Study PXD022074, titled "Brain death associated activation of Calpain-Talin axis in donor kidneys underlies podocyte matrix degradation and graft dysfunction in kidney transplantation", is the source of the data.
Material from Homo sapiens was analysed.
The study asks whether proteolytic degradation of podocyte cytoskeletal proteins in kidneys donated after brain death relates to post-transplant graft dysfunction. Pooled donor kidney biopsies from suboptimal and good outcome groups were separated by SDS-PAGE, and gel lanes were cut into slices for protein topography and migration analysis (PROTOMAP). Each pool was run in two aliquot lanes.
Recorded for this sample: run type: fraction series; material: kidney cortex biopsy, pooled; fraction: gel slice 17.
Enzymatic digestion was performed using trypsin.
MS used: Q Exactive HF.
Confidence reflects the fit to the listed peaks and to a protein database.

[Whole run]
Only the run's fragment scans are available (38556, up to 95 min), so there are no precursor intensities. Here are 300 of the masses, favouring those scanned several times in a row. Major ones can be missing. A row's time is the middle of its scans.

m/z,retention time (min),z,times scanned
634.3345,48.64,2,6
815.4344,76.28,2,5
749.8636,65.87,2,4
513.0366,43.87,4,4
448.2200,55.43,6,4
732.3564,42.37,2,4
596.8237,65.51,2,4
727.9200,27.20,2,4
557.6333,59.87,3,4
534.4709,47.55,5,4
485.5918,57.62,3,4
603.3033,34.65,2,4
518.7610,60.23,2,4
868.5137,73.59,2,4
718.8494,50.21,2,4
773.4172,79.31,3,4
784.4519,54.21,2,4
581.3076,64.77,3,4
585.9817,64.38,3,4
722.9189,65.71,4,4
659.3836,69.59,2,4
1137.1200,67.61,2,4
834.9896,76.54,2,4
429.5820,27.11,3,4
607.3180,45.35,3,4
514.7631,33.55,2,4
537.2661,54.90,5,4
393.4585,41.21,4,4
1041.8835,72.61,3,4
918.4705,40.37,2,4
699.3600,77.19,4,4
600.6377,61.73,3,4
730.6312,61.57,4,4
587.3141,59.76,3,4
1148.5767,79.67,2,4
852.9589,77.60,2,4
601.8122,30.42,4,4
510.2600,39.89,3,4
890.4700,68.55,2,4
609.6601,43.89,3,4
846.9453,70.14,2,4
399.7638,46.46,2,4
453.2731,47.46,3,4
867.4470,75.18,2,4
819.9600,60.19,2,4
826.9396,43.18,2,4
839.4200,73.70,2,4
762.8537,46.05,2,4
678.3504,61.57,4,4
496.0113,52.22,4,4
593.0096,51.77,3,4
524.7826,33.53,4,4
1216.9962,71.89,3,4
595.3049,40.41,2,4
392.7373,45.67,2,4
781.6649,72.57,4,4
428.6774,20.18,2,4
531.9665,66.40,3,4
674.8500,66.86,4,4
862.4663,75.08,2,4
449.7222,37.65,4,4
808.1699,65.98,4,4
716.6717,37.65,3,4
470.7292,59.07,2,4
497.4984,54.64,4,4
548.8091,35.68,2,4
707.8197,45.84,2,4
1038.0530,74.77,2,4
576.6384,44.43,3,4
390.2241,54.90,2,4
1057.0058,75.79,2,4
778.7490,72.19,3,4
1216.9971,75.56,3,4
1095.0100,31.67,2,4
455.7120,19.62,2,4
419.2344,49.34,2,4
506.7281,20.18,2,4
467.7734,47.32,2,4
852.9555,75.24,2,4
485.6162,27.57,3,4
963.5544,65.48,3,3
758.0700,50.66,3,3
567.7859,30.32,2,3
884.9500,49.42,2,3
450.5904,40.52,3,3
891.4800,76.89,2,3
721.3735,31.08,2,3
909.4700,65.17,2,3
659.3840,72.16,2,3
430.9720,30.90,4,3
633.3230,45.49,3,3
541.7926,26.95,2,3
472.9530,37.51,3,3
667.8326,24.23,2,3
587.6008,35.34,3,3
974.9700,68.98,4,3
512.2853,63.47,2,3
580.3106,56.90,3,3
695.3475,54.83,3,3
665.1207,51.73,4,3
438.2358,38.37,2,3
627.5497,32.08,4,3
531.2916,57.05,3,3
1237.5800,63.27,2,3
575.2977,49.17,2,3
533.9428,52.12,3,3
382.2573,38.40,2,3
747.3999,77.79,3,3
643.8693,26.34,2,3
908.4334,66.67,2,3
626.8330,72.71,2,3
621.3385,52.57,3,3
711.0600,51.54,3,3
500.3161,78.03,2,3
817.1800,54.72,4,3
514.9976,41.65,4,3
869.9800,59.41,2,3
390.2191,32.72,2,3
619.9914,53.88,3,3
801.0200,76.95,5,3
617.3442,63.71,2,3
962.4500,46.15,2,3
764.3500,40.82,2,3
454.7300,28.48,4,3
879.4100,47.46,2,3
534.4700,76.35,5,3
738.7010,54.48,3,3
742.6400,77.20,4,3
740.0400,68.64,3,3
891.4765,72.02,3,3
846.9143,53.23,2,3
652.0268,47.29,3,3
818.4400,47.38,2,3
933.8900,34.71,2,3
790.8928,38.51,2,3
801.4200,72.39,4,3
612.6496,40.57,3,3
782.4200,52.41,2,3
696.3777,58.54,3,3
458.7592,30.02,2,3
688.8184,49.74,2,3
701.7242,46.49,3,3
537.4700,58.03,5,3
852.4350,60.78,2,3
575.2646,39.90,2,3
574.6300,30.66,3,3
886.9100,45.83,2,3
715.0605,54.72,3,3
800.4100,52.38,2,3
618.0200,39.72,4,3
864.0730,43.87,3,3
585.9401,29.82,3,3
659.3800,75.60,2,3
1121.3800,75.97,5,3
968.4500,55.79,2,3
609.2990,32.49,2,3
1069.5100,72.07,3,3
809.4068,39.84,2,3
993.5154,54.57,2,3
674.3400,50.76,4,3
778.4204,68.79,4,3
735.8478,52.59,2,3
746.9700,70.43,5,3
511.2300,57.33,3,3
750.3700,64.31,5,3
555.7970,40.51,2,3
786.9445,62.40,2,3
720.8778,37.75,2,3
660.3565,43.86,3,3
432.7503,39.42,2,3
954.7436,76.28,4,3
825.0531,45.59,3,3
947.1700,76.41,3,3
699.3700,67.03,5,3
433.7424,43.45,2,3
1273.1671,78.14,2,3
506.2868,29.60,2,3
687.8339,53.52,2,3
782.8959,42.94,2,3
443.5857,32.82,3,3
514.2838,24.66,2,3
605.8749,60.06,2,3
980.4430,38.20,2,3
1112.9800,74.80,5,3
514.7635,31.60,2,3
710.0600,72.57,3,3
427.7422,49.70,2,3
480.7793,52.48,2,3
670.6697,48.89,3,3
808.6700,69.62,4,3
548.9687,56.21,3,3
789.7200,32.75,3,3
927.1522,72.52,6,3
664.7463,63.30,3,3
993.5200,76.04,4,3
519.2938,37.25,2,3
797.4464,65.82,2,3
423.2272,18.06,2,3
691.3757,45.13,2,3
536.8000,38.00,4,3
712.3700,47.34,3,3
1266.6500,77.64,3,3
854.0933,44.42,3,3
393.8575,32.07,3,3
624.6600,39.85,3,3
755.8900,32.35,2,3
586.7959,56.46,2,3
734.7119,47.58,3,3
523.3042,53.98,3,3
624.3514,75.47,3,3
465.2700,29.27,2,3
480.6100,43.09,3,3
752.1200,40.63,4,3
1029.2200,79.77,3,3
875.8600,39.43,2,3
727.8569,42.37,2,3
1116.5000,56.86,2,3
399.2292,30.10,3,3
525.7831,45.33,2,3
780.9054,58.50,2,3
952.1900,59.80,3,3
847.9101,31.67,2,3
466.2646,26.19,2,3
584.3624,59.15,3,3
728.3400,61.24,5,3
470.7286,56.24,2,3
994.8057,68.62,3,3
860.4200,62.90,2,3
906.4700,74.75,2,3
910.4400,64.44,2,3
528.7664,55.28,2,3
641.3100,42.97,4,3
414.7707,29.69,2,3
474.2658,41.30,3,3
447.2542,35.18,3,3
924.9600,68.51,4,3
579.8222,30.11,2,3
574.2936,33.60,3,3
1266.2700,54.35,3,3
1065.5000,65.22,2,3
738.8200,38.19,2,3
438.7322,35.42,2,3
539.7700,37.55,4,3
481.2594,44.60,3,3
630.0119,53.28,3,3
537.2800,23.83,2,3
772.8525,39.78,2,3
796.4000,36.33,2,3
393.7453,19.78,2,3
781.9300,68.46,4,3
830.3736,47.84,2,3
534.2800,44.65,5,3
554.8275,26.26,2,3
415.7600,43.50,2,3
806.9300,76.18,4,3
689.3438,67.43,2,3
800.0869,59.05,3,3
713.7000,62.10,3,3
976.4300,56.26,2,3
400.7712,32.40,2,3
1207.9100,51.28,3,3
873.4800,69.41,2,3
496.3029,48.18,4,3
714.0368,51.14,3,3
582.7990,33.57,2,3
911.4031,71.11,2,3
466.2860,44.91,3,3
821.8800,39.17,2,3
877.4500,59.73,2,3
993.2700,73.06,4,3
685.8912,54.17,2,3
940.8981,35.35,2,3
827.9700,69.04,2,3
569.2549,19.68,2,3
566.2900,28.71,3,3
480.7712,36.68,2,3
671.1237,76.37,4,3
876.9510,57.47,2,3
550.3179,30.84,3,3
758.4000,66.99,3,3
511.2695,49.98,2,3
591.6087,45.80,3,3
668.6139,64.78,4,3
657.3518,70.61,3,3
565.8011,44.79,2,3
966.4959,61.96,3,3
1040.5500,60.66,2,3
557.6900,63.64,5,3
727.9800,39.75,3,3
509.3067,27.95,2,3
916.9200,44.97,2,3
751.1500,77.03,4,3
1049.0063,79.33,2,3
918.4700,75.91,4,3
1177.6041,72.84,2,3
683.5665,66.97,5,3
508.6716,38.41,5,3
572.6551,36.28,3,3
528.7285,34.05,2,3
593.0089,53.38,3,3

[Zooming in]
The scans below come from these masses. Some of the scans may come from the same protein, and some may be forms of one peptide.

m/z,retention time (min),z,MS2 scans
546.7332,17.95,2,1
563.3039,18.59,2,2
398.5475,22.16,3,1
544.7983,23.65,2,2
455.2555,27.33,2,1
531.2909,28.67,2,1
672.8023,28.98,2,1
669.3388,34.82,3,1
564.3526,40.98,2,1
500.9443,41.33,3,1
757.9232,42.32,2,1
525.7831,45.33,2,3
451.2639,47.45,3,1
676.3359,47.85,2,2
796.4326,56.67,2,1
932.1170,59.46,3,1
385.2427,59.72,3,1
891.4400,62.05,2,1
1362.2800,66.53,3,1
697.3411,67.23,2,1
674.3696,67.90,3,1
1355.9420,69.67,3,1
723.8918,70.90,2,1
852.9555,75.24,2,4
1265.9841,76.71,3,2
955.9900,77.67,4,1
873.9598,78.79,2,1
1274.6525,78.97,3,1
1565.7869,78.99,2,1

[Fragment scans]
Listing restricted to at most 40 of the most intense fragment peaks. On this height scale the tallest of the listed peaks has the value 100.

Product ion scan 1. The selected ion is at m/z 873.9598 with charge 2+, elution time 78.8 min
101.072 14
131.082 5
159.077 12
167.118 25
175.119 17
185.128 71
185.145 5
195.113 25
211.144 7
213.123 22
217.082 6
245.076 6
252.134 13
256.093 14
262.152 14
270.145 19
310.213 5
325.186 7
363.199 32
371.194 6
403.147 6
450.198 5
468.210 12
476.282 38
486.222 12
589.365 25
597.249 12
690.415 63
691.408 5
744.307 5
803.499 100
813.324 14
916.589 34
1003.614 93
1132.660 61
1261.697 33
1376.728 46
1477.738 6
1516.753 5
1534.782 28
Peak annotations:
y1 175.119
y2 262.152
y3 363.199
y4 476.282
y5 589.365
y6 690.415
y7 803.499
y8 916.589
y9 1003.614
y10 1132.660
y11 1261.697
y12 1376.728
y14 1534.782
b2 213.123
b3 270.145
b4 371.194
b5 486.222
b7 744.307
b2-H2O 195.113
b3-H2O 252.134
b5-H2O 468.210
b6-H2O 597.249
b8-H2O 813.324
a2 185.128
int GT-CO 131.082
int GT 159.077
int TD 217.082
int DE 245.076
int GTDE 403.147
ID: (ac)-GLGTDEESILTLLTSR (confidence 80%)
Source protein: Annexin A5 (ANXA5, P08758), if the peptide is right

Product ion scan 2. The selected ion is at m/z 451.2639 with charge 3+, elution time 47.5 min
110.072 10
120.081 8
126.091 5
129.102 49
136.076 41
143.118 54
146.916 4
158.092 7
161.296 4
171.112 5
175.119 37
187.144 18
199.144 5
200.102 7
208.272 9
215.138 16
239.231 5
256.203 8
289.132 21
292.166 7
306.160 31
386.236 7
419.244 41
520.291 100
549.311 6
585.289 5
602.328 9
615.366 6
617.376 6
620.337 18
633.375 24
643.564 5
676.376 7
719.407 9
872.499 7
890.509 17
Peak annotations:
y1 175.119
y2 306.160
y3 419.244
y4 520.291
y5 633.375
y8 890.509
b2 171.112
b6 620.337
b7 719.407
y1-NH3 158.092
y2-NH3 289.132
y5-H2O 615.366
y8-H2O 872.499
b6-H2O 602.328
a2 143.118
int LT-CO 187.144
int LT 215.138
int YK 292.166
int KGTV 386.236
imm(Y) 136.076
ID: GIYKGTVLTLMR (confidence 99%)
Source protein: Mitochondrial carnitine/acylcarnitine carrier protein (SLC25A20, O43772)

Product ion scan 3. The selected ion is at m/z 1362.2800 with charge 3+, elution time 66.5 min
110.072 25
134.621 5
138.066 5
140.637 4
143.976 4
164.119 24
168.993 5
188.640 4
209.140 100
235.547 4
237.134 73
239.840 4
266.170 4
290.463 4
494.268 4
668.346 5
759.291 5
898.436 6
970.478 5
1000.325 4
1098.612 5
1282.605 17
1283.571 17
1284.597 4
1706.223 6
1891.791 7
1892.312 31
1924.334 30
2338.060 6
Peak annotations:
y4 494.268
y8 898.436
y12 1282.605
b2 237.134
a2 209.140
imm(H) 110.072
ID: HVPGASFFDIEEC(cam)RDTASPYEMM(ox)LPSEAGFAEYVGR selected as M+3 (confidence 30%) or HVPGASFFDIEEC(cam)RDTASPYEM(ox)MLPSEAGFAEYVGR selected as M+3 (confidence 30%)
These differ only in where the modification sits.
Source protein: Thiosulfate sulfurtransferase (TST, Q16762), if the peptide is right

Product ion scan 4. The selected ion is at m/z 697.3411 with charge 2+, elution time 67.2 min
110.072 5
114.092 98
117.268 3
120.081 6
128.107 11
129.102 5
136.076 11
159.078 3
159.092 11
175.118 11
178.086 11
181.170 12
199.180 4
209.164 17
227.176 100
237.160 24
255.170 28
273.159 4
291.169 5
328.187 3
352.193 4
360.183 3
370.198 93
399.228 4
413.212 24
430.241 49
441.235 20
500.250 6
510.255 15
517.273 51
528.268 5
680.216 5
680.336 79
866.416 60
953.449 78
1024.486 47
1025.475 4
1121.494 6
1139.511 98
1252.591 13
Peak annotations:
y1 175.118
y4 430.241
y5 517.273
y6 680.336
y7 866.416
y8 953.449
y9 1024.486
y10 1139.511
y11 1252.591
b2 255.170
b3 370.198
b4 441.235
b5 528.268
y4-NH3 413.212
y5-NH3 500.250
y10-H2O 1121.494
b2-H2O 237.160
b5-H2O 510.255
a1 114.092
a2 227.176
int AS 159.078
imm(Y) 136.076
imm(W) 159.092
ID: (ac)-VLDASWYSPGTR (confidence 85%)
Source protein: Thiosulfate sulfurtransferase (TST, Q16762)

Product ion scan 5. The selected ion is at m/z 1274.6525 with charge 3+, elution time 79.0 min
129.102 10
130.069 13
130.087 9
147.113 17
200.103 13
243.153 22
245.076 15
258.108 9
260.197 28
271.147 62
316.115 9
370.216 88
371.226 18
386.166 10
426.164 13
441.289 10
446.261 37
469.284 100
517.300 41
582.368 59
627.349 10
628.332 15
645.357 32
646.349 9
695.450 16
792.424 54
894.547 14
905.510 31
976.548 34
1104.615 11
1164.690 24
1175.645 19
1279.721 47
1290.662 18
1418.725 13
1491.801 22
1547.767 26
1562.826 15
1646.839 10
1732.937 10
Peak annotations:
y1 147.113
y2 260.197
y4 446.261
y5 517.300
y6 645.357
y7 792.424
y8 905.510
y9 976.548
y10 1104.615
y11 1175.645
y12 1290.662
y13 1418.725
y14 1547.767
y15 1646.839
b2 271.147
b3 370.216
b4 469.284
b5 582.368
b6 695.450
b8 894.547
b10 1164.690
b11 1279.721
b13 1491.801
b14 1562.826
b16 1732.937
y1-H2O 129.102
y1-NH3 130.087
y3-H2O 371.226
y6-H2O 627.349
y6-NH3 628.332
a1 130.069
a2 243.153
a4 441.289
int QA 200.103
int DE 245.076
int EQ 258.108
int DEA 316.115
int DAQA 386.166
ID: (+26)-MLVVLLQANRDPDAGIDEAQVEQDAQALFQAGELK (confidence 90%)
Source protein: Annexin A5 (ANXA5, P08758)

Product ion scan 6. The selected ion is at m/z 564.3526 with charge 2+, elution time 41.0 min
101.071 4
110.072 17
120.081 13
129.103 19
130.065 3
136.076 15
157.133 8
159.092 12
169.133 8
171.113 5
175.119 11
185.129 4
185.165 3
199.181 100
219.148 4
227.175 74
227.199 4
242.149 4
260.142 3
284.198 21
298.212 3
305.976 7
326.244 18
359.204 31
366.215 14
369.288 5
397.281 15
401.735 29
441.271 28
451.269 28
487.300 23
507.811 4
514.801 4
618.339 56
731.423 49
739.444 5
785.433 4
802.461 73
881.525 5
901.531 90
Peak annotations:
y1 175.119
y3 359.204
y4 487.300
y5 618.339
y6 731.423
y6^2 366.215
y7 802.461
y7^2 401.735
y8 901.531
y8^2 451.269
y9^2 507.811
b2 227.175
b3 326.244
b4 397.281
y7-NH3 785.433
a2 199.181
a4 369.288
int AL-CO 157.133
int VA 171.113
int AL 185.129
int MK 260.142
int IVA 284.198
ID: LIVALMKPSR (confidence 99%)
Source protein: Annexin A5 (ANXA5, P08758)

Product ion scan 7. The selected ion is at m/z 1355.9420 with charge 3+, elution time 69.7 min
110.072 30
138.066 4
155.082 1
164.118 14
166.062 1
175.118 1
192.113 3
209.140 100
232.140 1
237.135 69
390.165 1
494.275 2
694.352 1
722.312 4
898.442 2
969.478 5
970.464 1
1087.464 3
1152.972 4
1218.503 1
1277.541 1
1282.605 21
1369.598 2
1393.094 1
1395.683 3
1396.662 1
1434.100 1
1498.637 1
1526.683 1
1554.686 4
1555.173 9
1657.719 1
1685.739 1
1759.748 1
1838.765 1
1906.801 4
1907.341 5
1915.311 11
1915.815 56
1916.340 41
Peak annotations:
y1 175.118
y2 232.140
y4 494.275
y6 694.352
y8 898.442
y9 969.478
y12 1282.605
y13 1395.683
y27^2 1554.686
y29^2 1685.739
b2 237.135
b17-NH3 1915.815
a2 209.140
int PG 155.082
int PYE 390.165
imm(H) 110.072
ID: HVPGASFFDIEEC(cam)RDTASPYEMMLPSEAGFAEYVGR (confidence 90%)
Source protein: Thiosulfate sulfurtransferase (TST, Q16762)

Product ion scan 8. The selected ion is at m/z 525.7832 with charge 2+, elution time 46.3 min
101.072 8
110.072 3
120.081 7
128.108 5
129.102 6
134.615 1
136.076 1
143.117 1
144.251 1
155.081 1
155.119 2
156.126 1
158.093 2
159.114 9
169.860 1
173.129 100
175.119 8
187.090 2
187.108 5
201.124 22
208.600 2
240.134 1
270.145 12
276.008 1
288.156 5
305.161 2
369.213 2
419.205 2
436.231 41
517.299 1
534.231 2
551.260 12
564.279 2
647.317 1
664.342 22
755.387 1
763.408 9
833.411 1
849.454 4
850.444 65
Peak annotations:
y1 175.119
y4 436.231
y5 551.260
y6 664.342
y7 763.408
y8 850.444
b2 201.124
b3 288.156
y1-NH3 158.093
y2-NH3 305.161
y4-NH3 419.205
y5-NH3 534.231
y6-NH3 647.317
y8-NH3 833.411
b3-H2O 270.145
b4-H2O 369.213
a2 173.129
int VS-CO 159.114
int VS 187.108
imm(F) 120.081
ID: TVSVLN(deam)GGFR (confidence 99%)
Source protein: Thiosulfate sulfurtransferase (TST, Q16762)

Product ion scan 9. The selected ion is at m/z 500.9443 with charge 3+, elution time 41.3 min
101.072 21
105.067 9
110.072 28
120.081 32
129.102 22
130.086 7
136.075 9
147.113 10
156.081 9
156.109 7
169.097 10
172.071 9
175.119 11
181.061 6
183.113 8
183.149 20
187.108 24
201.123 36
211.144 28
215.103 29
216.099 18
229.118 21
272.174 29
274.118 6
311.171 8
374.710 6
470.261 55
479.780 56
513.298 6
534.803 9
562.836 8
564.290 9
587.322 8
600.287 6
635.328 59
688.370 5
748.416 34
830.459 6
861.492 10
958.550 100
Peak annotations:
y1 147.113
y4 564.290
y5 635.328
y6 748.416
y6^2 374.710
y7 861.492
y8 958.550
y8^2 479.780
y10^2 587.322
b2 215.103
y1-H2O 129.102
y1-NH3 130.086
y9-H2O^2 534.803
a2 187.108
int LS-H2O 183.113
int PL-CO 183.149
int LS 201.123
int PL 211.144
int SQ 216.099
int DL 229.118
imm(Q) 101.072
ID: VDLSQPLIATC(cam)RK (confidence 99%)
Source protein: Thiosulfate sulfurtransferase (TST, Q16762)

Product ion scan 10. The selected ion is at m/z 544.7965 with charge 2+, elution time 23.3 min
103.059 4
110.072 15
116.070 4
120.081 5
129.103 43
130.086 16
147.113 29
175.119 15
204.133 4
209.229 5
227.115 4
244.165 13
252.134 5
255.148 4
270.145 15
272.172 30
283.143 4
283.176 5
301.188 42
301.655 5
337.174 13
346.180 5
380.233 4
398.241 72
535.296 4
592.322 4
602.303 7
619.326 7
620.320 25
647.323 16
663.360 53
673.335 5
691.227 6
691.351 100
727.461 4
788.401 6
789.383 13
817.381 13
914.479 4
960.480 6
Peak annotations:
y1 147.113
y2 204.133
y3 301.188
y4 398.241
b5 620.320
b6 691.351
b6^2 346.180
b7 788.401
y1-H2O 129.103
y1-NH3 130.086
y3-H2O 283.176
b2-NH3 227.115
b5-H2O 602.303
b5-H2O^2 301.655
b6-H2O 673.335
b6-H2O^2 337.174
a5 592.322
a6 663.360
int PPG 252.134
int TAP 270.145
imm(F) 120.081
ID: SRFQTAPPGK (confidence 99%)
Source protein: Mitochondrial carnitine/acylcarnitine carrier protein (SLC25A20, O43772)

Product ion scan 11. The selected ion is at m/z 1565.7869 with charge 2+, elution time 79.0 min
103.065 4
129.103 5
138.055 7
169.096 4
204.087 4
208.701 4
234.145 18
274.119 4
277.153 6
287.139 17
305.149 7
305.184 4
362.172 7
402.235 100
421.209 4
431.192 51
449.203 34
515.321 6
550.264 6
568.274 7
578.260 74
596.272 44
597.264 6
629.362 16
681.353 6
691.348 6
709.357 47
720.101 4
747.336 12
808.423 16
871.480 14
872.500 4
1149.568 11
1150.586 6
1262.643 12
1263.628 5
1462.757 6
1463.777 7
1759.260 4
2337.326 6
Peak annotations:
y2 234.145
y3 305.184
y4 402.235
y5 515.321
y6 629.362
y8 871.480
y10 1149.568
b2 305.149
b3 362.172
b4 449.203
b5 596.272
b6 709.357
b7 808.423
y1-H2O 129.103
b2-H2O 287.139
b4-H2O 431.192
b5-H2O 578.260
b6-H2O 691.348
a2 277.153
a4 421.209
a5 568.274
int PA 169.096
ID: (ac)-VYGSFLVNPESGYNVSLLYDLENLPASK (confidence 90%)
Source protein: Actin-related protein 2/3 complex subunit 2 (ARPC2, O15144)

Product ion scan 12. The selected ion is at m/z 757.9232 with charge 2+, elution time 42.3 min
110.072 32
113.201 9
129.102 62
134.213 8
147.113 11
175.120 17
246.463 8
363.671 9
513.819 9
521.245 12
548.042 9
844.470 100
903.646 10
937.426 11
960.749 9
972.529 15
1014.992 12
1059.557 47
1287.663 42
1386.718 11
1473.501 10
Peak annotations:
y1 175.120
y4 521.245
y7 844.470
y8 972.529
y9 1059.557
y11 1287.663
y12 1386.718
ID: KVDLSQPLIATC(pam)R (confidence 70%)
Source protein: Thiosulfate sulfurtransferase (TST, Q16762), if the peptide is right

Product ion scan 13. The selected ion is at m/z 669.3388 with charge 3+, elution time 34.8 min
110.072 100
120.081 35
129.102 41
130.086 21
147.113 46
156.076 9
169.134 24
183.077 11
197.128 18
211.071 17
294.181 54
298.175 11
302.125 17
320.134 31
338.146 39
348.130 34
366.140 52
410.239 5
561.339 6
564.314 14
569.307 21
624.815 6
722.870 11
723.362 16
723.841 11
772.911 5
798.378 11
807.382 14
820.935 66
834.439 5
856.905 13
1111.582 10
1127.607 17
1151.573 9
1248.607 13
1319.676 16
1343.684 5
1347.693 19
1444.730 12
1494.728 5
Peak annotations:
y1 147.113
y2 294.181
y3^2 197.128
y5 561.339
y10^2 564.314
y12 1343.684
y13 1444.730
y13^2 722.870
y15^2 820.935
b3 366.140
b15^2 807.382
y1-H2O 129.102
y1-NH3 130.086
b2-H2O 211.071
b3-H2O 348.130
b15-H2O^2 798.378
a3 338.146
int PVT 298.175
imm(H) 110.072
imm(F) 120.081
ID: (ac)-EGHPVTSEPSRPEPAVFK (confidence 35%)
Source protein: Thiosulfate sulfurtransferase (TST, Q16762), if the peptide is right

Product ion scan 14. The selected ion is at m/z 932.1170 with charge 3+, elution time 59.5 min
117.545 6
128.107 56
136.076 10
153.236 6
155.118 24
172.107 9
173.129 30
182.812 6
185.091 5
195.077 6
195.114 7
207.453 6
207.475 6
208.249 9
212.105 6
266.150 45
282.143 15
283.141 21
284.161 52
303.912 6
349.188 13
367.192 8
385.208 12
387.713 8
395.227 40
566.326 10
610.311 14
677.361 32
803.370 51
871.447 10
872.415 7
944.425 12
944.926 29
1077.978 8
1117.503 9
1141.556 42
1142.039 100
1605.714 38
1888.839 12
Peak annotations:
y6 872.415
y9 1117.503
y13 1605.714
y13^2 803.370
y16^2 944.425
y20^2 1141.556
b2 284.161
b3 385.208
b5 610.311
b2-H2O 266.150
b3-H2O 367.192
a1 128.107
int PS 185.091
int PP 195.114
int PPS 282.143
int PGQ 283.141
int PPSL 395.227
imm(Y) 136.076
ID: (ac)-LQTQPPSLPGQPPMYSGTFDC(cam)FRK (confidence 35%)
Source protein: Mitochondrial carnitine/acylcarnitine carrier protein (SLC25A20, O43772), if the peptide is right

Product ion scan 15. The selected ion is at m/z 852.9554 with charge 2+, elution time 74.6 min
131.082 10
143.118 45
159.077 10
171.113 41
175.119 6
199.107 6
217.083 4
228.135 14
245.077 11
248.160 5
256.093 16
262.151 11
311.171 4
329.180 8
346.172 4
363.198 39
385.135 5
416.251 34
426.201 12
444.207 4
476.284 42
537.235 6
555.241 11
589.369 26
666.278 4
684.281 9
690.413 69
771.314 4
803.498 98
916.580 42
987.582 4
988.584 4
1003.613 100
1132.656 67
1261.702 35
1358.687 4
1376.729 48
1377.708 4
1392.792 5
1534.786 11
Peak annotations:
y1 175.119
y2 262.151
y3 363.198
y4 476.284
y5 589.369
y6 690.413
y7 803.498
y8 916.580
y9 1003.613
y10 1132.656
y11 1261.702
y12 1376.729
y14 1534.786
b2 171.113
b3 228.135
b4 329.180
b5 444.207
y3-NH3 346.172
b4-H2O 311.171
b5-H2O 426.201
b6-H2O 555.241
b7-H2O 684.281
b8-H2O 771.314
a2 143.118
int GT-CO 131.082
int GT 159.077
int TD 217.083
int DE 245.077
ID: GLGTDEESILTLLTSR (confidence 99%)
Source protein: Annexin A5 (ANXA5, P08758)

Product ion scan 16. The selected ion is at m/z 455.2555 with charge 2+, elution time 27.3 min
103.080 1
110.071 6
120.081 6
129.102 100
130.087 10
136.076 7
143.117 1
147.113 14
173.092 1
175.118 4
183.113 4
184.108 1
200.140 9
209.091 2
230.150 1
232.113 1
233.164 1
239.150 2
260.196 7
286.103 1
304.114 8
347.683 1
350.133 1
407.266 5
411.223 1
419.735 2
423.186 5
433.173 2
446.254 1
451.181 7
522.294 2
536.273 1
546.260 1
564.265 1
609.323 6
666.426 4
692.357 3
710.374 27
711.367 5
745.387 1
Peak annotations:
y1 147.113
y2 260.196
y3 407.266
y4 522.294
y5 609.323
y6 710.374
y7^2 419.735
b2 200.140
y1-H2O 129.102
y1-NH3 130.087
y6-H2O 692.357
y7-NH3^2 411.223
b2-NH3 183.113
b7-H2O 745.387
p-H2O^2 446.254
int TSD-H2O 286.103
int TSD 304.114
int SDF 350.133
int TSDF 451.181
imm(F) 120.081
ID: AKTSDFLK (confidence 99%)
Source protein: Actin-related protein 2/3 complex subunit 2 (ARPC2, O15144)

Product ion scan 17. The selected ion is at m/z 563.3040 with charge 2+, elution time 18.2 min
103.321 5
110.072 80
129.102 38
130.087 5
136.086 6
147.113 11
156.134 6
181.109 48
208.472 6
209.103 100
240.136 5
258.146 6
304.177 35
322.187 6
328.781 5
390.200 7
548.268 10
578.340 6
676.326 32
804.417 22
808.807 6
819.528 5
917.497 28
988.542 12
Peak annotations:
y1 147.113
y3 390.200
y5 548.268
y7 676.326
y8 804.417
y9 917.497
y10 988.542
b2 209.103
b3 322.187
b6 578.340
y1-H2O 129.102
y1-NH3 130.087
y2-H2O 258.146
b3-H2O 304.177
a2 181.109
imm(H) 110.072
ID: HALKGAGTNEK (confidence 99%)
Source protein: Annexin A5 (ANXA5, P08758)

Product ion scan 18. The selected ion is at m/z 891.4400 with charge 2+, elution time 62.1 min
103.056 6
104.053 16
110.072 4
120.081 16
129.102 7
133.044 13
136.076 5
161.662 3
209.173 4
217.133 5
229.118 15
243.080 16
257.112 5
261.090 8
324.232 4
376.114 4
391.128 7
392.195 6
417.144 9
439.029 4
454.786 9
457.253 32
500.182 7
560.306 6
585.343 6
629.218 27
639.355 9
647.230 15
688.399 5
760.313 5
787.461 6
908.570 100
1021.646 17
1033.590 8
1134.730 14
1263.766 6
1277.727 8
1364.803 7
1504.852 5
Peak annotations:
y5 560.306
y6 688.399
y7 787.461
y9 1033.590
y11 1277.727
y11^2 639.355
b2 261.090
y1-H2O 129.102
b2-H2O 243.080
int PFF 392.195
imm(M) 104.053
imm(F) 120.081
ID: (ac)-SMEDPFFVVKGEVQK (confidence 90%)
Source protein: Syntaxin-6 (STX6, O43752)

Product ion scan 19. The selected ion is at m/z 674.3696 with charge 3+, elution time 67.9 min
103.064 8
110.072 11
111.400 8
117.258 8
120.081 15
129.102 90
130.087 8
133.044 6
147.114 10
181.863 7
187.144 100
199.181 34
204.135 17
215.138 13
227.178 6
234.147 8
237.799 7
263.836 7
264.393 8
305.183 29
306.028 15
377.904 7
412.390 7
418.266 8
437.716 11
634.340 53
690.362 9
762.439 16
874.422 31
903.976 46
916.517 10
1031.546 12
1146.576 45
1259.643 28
Peak annotations:
y1 147.114
y2 204.135
y3 305.183
y4 418.266
y6 634.340
y7 762.439
y16^2 903.976
b2 215.138
b6 690.362
b8 916.517
b9 1031.546
b10 1146.576
b11 1259.643
y1-H2O 129.102
y1-NH3 130.087
a2 187.144
int LL-CO 199.181
int LL 227.178
imm(F) 120.081
ID: TLFGRDLLDDLKSELTGK (confidence 99%)
Source protein: Annexin A5 (ANXA5, P08758)

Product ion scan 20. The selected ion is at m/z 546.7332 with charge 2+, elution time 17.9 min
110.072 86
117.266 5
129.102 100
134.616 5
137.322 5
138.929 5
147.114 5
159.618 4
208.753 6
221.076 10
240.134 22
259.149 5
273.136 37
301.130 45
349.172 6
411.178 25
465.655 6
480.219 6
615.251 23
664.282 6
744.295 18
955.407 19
Peak annotations:
y2 221.076
y3 349.172
y6 664.282
y8 955.407
b2 301.130
b5 615.251
b6 744.295
b8^2 480.219
b3-H2O 411.178
a2 273.136
imm(H) 110.072
ID: HYQGEEKSD (confidence 99%)
Source protein: General transcription factor IIF subunit 2 (GTF2F2, P13984)

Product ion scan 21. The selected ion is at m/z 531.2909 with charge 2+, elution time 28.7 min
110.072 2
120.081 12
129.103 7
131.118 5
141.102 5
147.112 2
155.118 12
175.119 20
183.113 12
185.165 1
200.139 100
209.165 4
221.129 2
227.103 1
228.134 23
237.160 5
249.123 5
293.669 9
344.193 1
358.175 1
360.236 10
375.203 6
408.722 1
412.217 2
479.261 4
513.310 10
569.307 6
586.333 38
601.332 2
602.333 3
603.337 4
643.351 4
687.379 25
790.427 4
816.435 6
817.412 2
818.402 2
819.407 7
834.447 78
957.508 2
Peak annotations:
y1 175.119
y3 360.236
y5 586.333
y5^2 293.669
y6 687.379
y6^2 344.193
y7 834.447
b2 228.134
b3 375.203
y5-NH3 569.307
y7-H2O 816.435
y7-H2O^2 408.722
b3-NH3 358.175
a2 200.139
int FT-CO 221.129
int PE 227.103
int FT 249.123
int PEGK 412.217
imm(F) 120.081
ID: NIFTPEGKR (confidence 99%)
Source protein: Mitochondrial carnitine/acylcarnitine carrier protein (SLC25A20, O43772)

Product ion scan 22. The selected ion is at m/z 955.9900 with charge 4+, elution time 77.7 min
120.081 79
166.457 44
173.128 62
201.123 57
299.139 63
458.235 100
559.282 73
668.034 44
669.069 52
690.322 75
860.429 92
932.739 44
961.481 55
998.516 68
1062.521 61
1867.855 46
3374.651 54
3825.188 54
Peak annotations:
y4 458.235
y5 559.282
y6 690.322
y8 860.429
y9 961.481
y10 1062.521
int LS-CO 173.128
int LS 201.123
imm(F) 120.081
ID: LQQKHPEDVLSYPQLFAAGMLSGVFTTGIMTPGER selected as M+2 (confidence 30%) or LQ(deam)QKHPEDVLSYPQLFAAGMLSGVFTTGIMTPGER selected as M+1 (confidence 15%) or LQQKHPEDVLSYPQ(deam)LFAAGMLSGVFTTGIMTPGER selected as M+1 (confidence 10%) or LQQ(deam)KHPEDVLSYPQLFAAGMLSGVFTTGIMTPGER selected as M+1 (confidence 5%)
The 1 Da shift has two readings: isotope or deamidation.
Source protein: Mitochondrial carnitine/acylcarnitine carrier protein (SLC25A20, O43772), if the peptide is right

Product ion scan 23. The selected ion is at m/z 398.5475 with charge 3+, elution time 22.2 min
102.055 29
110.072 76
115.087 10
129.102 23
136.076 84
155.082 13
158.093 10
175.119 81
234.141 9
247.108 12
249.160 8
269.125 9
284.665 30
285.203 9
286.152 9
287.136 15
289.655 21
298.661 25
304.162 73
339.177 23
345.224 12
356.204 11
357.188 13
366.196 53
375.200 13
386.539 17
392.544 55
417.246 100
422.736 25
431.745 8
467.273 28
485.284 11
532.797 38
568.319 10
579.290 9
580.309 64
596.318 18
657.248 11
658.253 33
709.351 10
Peak annotations:
y1 175.119
y2 304.162
y3 417.246
y4 580.309
y5 709.351
y8^2 532.797
b3 357.188
b4 485.284
y1-NH3 158.093
y2-H2O 286.152
y2-NH3 287.136
b3-H2O 339.177
b4-H2O 467.273
b4-H2O^2 234.141
b5-H2O 596.318
b5-H2O^2 298.661
a1 102.055
p-H2O^3 392.544
int RK 285.203
imm(Y) 136.076
ID: EARKEYLER (confidence 99%)
Source protein: Thiosulfate sulfurtransferase (TST, Q16762)

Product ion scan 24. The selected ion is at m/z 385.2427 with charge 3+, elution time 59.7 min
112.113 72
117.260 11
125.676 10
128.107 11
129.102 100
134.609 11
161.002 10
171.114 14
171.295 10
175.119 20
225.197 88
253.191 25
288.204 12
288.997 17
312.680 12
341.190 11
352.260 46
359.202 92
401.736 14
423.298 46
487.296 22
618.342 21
Against scan 6, the neutral mass is about 26.02 Da heavier. Recurring here: scan 6's y1, y3, y4, y5 and y7^2. Moved by the same mass: scan 6's b2 to 253.191, b3 to 352.260, b4 to 423.298.
Peak annotations:
y1 175.119
y3 359.202
y4 487.296
y5 618.342
y7^2 401.736
b2 253.191
b3 352.260
b4 423.298
y3-H2O 341.190
a1 112.113
a2 225.197
int VA 171.114
ID: (+26)-LIVALMKPSR (confidence 90%)
Source protein: Annexin A5 (ANXA5, P08758)

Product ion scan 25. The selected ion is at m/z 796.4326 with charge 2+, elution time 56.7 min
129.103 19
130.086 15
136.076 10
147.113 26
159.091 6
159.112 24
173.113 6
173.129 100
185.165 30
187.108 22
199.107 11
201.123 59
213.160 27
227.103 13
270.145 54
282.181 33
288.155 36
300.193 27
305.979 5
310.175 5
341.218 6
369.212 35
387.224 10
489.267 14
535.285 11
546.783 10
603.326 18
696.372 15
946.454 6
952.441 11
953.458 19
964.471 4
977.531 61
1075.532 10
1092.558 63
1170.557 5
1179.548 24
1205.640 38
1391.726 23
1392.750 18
Compared with scan 8, the neutral mass is about 541.30 Da heavier. Shared peaks include scan 8's b2 and b3. Shifted by that mass: scan 8's y4 to 977.531 (y8 here), y5 to 1092.558 (y9 here), y6 to 1205.640 (y10 here).
Peak annotations:
y1 147.113
y8 977.531
y8^2 489.267
y9 1092.558
y9^2 546.783
y10 1205.640
y10^2 603.326
y12^2 696.372
b2 201.123
b3 288.155
b4 387.224
y1-H2O 129.103
y1-NH3 130.086
y9-NH3 1075.532
b3-H2O 270.145
b4-H2O 369.212
a2 173.129
int VS-CO 159.112
int VL-CO 185.165
int VS 187.108
int VL 213.160
int SVL-H2O 282.181
int SVL 300.193
imm(W) 159.091
ID: TVSVLN(deam)GGFRNWLK (confidence 90%)
Source protein: Thiosulfate sulfurtransferase (TST, Q16762)

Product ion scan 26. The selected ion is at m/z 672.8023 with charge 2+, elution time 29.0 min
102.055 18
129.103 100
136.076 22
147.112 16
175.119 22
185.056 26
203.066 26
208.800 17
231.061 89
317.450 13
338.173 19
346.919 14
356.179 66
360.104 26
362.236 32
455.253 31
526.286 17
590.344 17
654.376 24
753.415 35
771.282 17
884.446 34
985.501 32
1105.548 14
Peak annotations:
y1 147.112
y3 362.236
y5 590.344
y6 753.415
y7 884.446
y8 985.501
b2 231.061
b3 360.104
y1-H2O 129.103
a2 203.066
imm(E) 102.055
imm(Y) 136.076
ID: DDETMYVESKK (confidence 99%)
Source protein: Actin-related protein 2/3 complex subunit 2 (ARPC2, O15144)

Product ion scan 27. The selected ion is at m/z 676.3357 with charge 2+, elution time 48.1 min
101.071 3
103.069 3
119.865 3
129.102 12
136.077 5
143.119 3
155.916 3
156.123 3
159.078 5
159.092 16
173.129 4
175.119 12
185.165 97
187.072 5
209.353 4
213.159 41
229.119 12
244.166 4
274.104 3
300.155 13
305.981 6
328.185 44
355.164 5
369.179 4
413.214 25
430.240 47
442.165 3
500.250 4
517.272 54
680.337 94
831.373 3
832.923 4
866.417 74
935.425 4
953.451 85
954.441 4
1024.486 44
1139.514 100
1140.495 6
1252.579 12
Compared with scan 4, this peptide measures about 42.01 Da lighter. Shared peaks include scan 4's y1, y4, y5, y6, y7, y8, y9 and y10. Shifted by that mass: that scan's b2 to 213.159, b3 to 328.185.
Peak annotations:
y1 175.119
y4 430.240
y5 517.272
y6 680.337
y7 866.417
y8 953.451
y9 1024.486
y10 1139.514
b2 213.159
b3 328.185
y4-NH3 413.214
y5-NH3 500.250
a2 185.165
int AS 159.078
int DA 187.072
int LD 229.119
int DAS 274.104
int LDA 300.155
imm(Y) 136.077
imm(W) 159.092
ID: VLDASWYSPGTR (confidence 99%)
Source protein: Thiosulfate sulfurtransferase (TST, Q16762)

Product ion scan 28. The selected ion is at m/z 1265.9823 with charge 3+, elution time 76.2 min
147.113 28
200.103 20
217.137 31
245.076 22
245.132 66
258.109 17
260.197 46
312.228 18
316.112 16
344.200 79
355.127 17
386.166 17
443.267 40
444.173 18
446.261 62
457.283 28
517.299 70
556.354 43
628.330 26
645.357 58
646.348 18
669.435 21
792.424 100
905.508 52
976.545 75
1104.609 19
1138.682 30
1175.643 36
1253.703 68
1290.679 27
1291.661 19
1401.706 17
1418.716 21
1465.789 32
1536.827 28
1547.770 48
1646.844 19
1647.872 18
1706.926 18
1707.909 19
Compared with scan 5, the neutral mass is about 26.01 Da lighter. Recurring here: that scan's y8, y9, y10, y11, y12, y13, y14 and y15. Moved by the same mass: scan 5's b2 to 245.132, b3 to 344.200, b4 to 443.267, b5 to 556.354, b6 to 669.435.
Peak annotations:
y1 147.113
y2 260.197
y4 446.261
y5 517.299
y6 645.357
y7 792.424
y8 905.508
y9 976.545
y10 1104.609
y11 1175.643
y12 1290.679
y13 1418.716
y14 1547.770
y15 1646.844
b2 245.132
b3 344.200
b4 443.267
b5 556.354
b6 669.435
b10 1138.682
b11 1253.703
b13 1465.789
b14 1536.827
b16 1706.926
y6-NH3 628.330
y13-NH3 1401.706
a2 217.137
int QA 200.103
int DE 245.076
int EQ 258.109
int LVV 312.228
int DEA 316.112
int DAQA 386.166
int DEAQ 444.173
ID: MLVVLLQANRDPDAGIDEAQVEQDAQALFQAGELK (confidence 99%)
Source protein: Annexin A5 (ANXA5, P08758)

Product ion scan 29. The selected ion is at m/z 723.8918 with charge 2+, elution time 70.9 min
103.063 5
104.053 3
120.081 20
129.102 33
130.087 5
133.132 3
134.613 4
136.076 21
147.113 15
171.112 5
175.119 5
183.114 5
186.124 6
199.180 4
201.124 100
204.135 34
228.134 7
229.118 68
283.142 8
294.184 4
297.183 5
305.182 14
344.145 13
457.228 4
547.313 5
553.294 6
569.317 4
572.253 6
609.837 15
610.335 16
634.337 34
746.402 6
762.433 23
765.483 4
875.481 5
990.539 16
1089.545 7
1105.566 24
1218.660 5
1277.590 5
Against scan 19, the neutral mass is about 574.32 Da lighter. Recurring here: that scan's y1, y2, y3, y6 and y7. Moved by the same mass: scan 19's b9 to 457.228 (b4 here), b10 to 572.253 (b5 here).
Peak annotations:
y1 147.113
y2 204.135
y3 305.182
y5 547.313
y6 634.337
y7 762.433
y9 990.539
y10 1105.566
y10^2 553.294
y11 1218.660
y11^2 609.837
b2 229.118
b4 457.228
b5 572.253
y1-H2O 129.102
y1-NH3 130.087
y2-H2O 186.124
a2 201.124
int LDD 344.145
y11^2 13C 610.335
ID: DLLDDLKSELTGK (confidence 99%)
Source protein: Annexin A5 (ANXA5, P08758)

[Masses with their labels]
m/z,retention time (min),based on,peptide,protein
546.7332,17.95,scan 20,HYQGEEKSD,GTF2F2
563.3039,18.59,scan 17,HALKGAGTNEK,ANXA5
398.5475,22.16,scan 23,EARKEYLER,TST
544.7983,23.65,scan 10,SRFQTAPPGK,SLC25A20
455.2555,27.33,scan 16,AKTSDFLK,ARPC2
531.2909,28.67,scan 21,NIFTPEGKR,SLC25A20
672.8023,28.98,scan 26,DDETMYVESKK,ARPC2
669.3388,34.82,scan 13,(ac)-EGHPVTSEPSRPEPAVFK (only a guess),"TST, if the peptide is right"
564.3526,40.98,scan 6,LIVALMKPSR,ANXA5
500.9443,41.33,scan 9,VDLSQPLIATC(cam)RK,TST
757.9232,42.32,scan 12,KVDLSQPLIATC(pam)R (uncertain),"TST, if the peptide is right"
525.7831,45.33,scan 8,TVSVLN(deam)GGFR,TST
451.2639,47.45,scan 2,GIYKGTVLTLMR,SLC25A20
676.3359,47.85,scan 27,VLDASWYSPGTR,TST
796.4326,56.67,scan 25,TVSVLN(deam)GGFRNWLK,TST
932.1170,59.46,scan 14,(ac)-LQTQPPSLPGQPPMYSGTFDC(cam)FRK (only a guess),"SLC25A20, if the peptide is right"
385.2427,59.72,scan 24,(+26)-LIVALMKPSR,ANXA5
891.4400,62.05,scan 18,(ac)-SMEDPFFVVKGEVQK,STX6
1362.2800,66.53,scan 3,HVPGASFFDIEEC(cam)RDTASPYEMM(ox)LPSEAGFAEYVGR selected as M+3 (only a guess),"TST, if the peptide is right"
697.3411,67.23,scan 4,(ac)-VLDASWYSPGTR,TST
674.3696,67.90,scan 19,TLFGRDLLDDLKSELTGK,ANXA5
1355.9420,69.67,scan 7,HVPGASFFDIEEC(cam)RDTASPYEMMLPSEAGFAEYVGR,TST
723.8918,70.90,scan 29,DLLDDLKSELTGK,ANXA5
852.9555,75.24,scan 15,GLGTDEESILTLLTSR,ANXA5
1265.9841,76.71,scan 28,MLVVLLQANRDPDAGIDEAQVEQDAQALFQAGELK,ANXA5
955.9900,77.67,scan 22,LQQKHPEDVLSYPQLFAAGMLSGVFTTGIMTPGER selected as M+2 (only a guess),"SLC25A20, if the peptide is right"
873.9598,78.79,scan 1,(ac)-GLGTDEESILTLLTSR (uncertain),"ANXA5, if the peptide is right"
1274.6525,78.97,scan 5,(+26)-MLVVLLQANRDPDAGIDEAQVEQDAQALFQAGELK,ANXA5
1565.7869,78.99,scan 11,(ac)-VYGSFLVNPESGYNVSLLYDLENLPASK,ARPC2

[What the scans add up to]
- Scans 2, 10 and 21: 3 peptides of Mitochondrial carnitine/acylcarnitine carrier protein (SLC25A20, O43772). These scans cover residues 167-178, 195-203 and 235-244 of its 301 residues. Scans 14 and 22 may belong here too.
- Scans 4, 7, 8, 9, 23, 25 and 27: 6 peptides of Thiosulfate sulfurtransferase (TST, Q16762). These scans cover residues 31-87, 123-136 and 238-250 of its 297 residues. Scans 3, 12 and 13 may belong here too.
- Scans 5, 6, 15, 17, 19, 24, 28 and 29: 6 peptides of Annexin A5 (ANXA5, P08758). These scans cover residues 30-45, 59-76, 80-89, 98-108 and 152-186 of its 320 residues. Scan 1 may belong here too.
- Scans 11, 16 and 26: 3 peptides of Actin-related protein 2/3 complex subunit 2 (ARPC2, O15144). These scans cover residues 79-106, 148-158 and 268-275 of its 300 residues.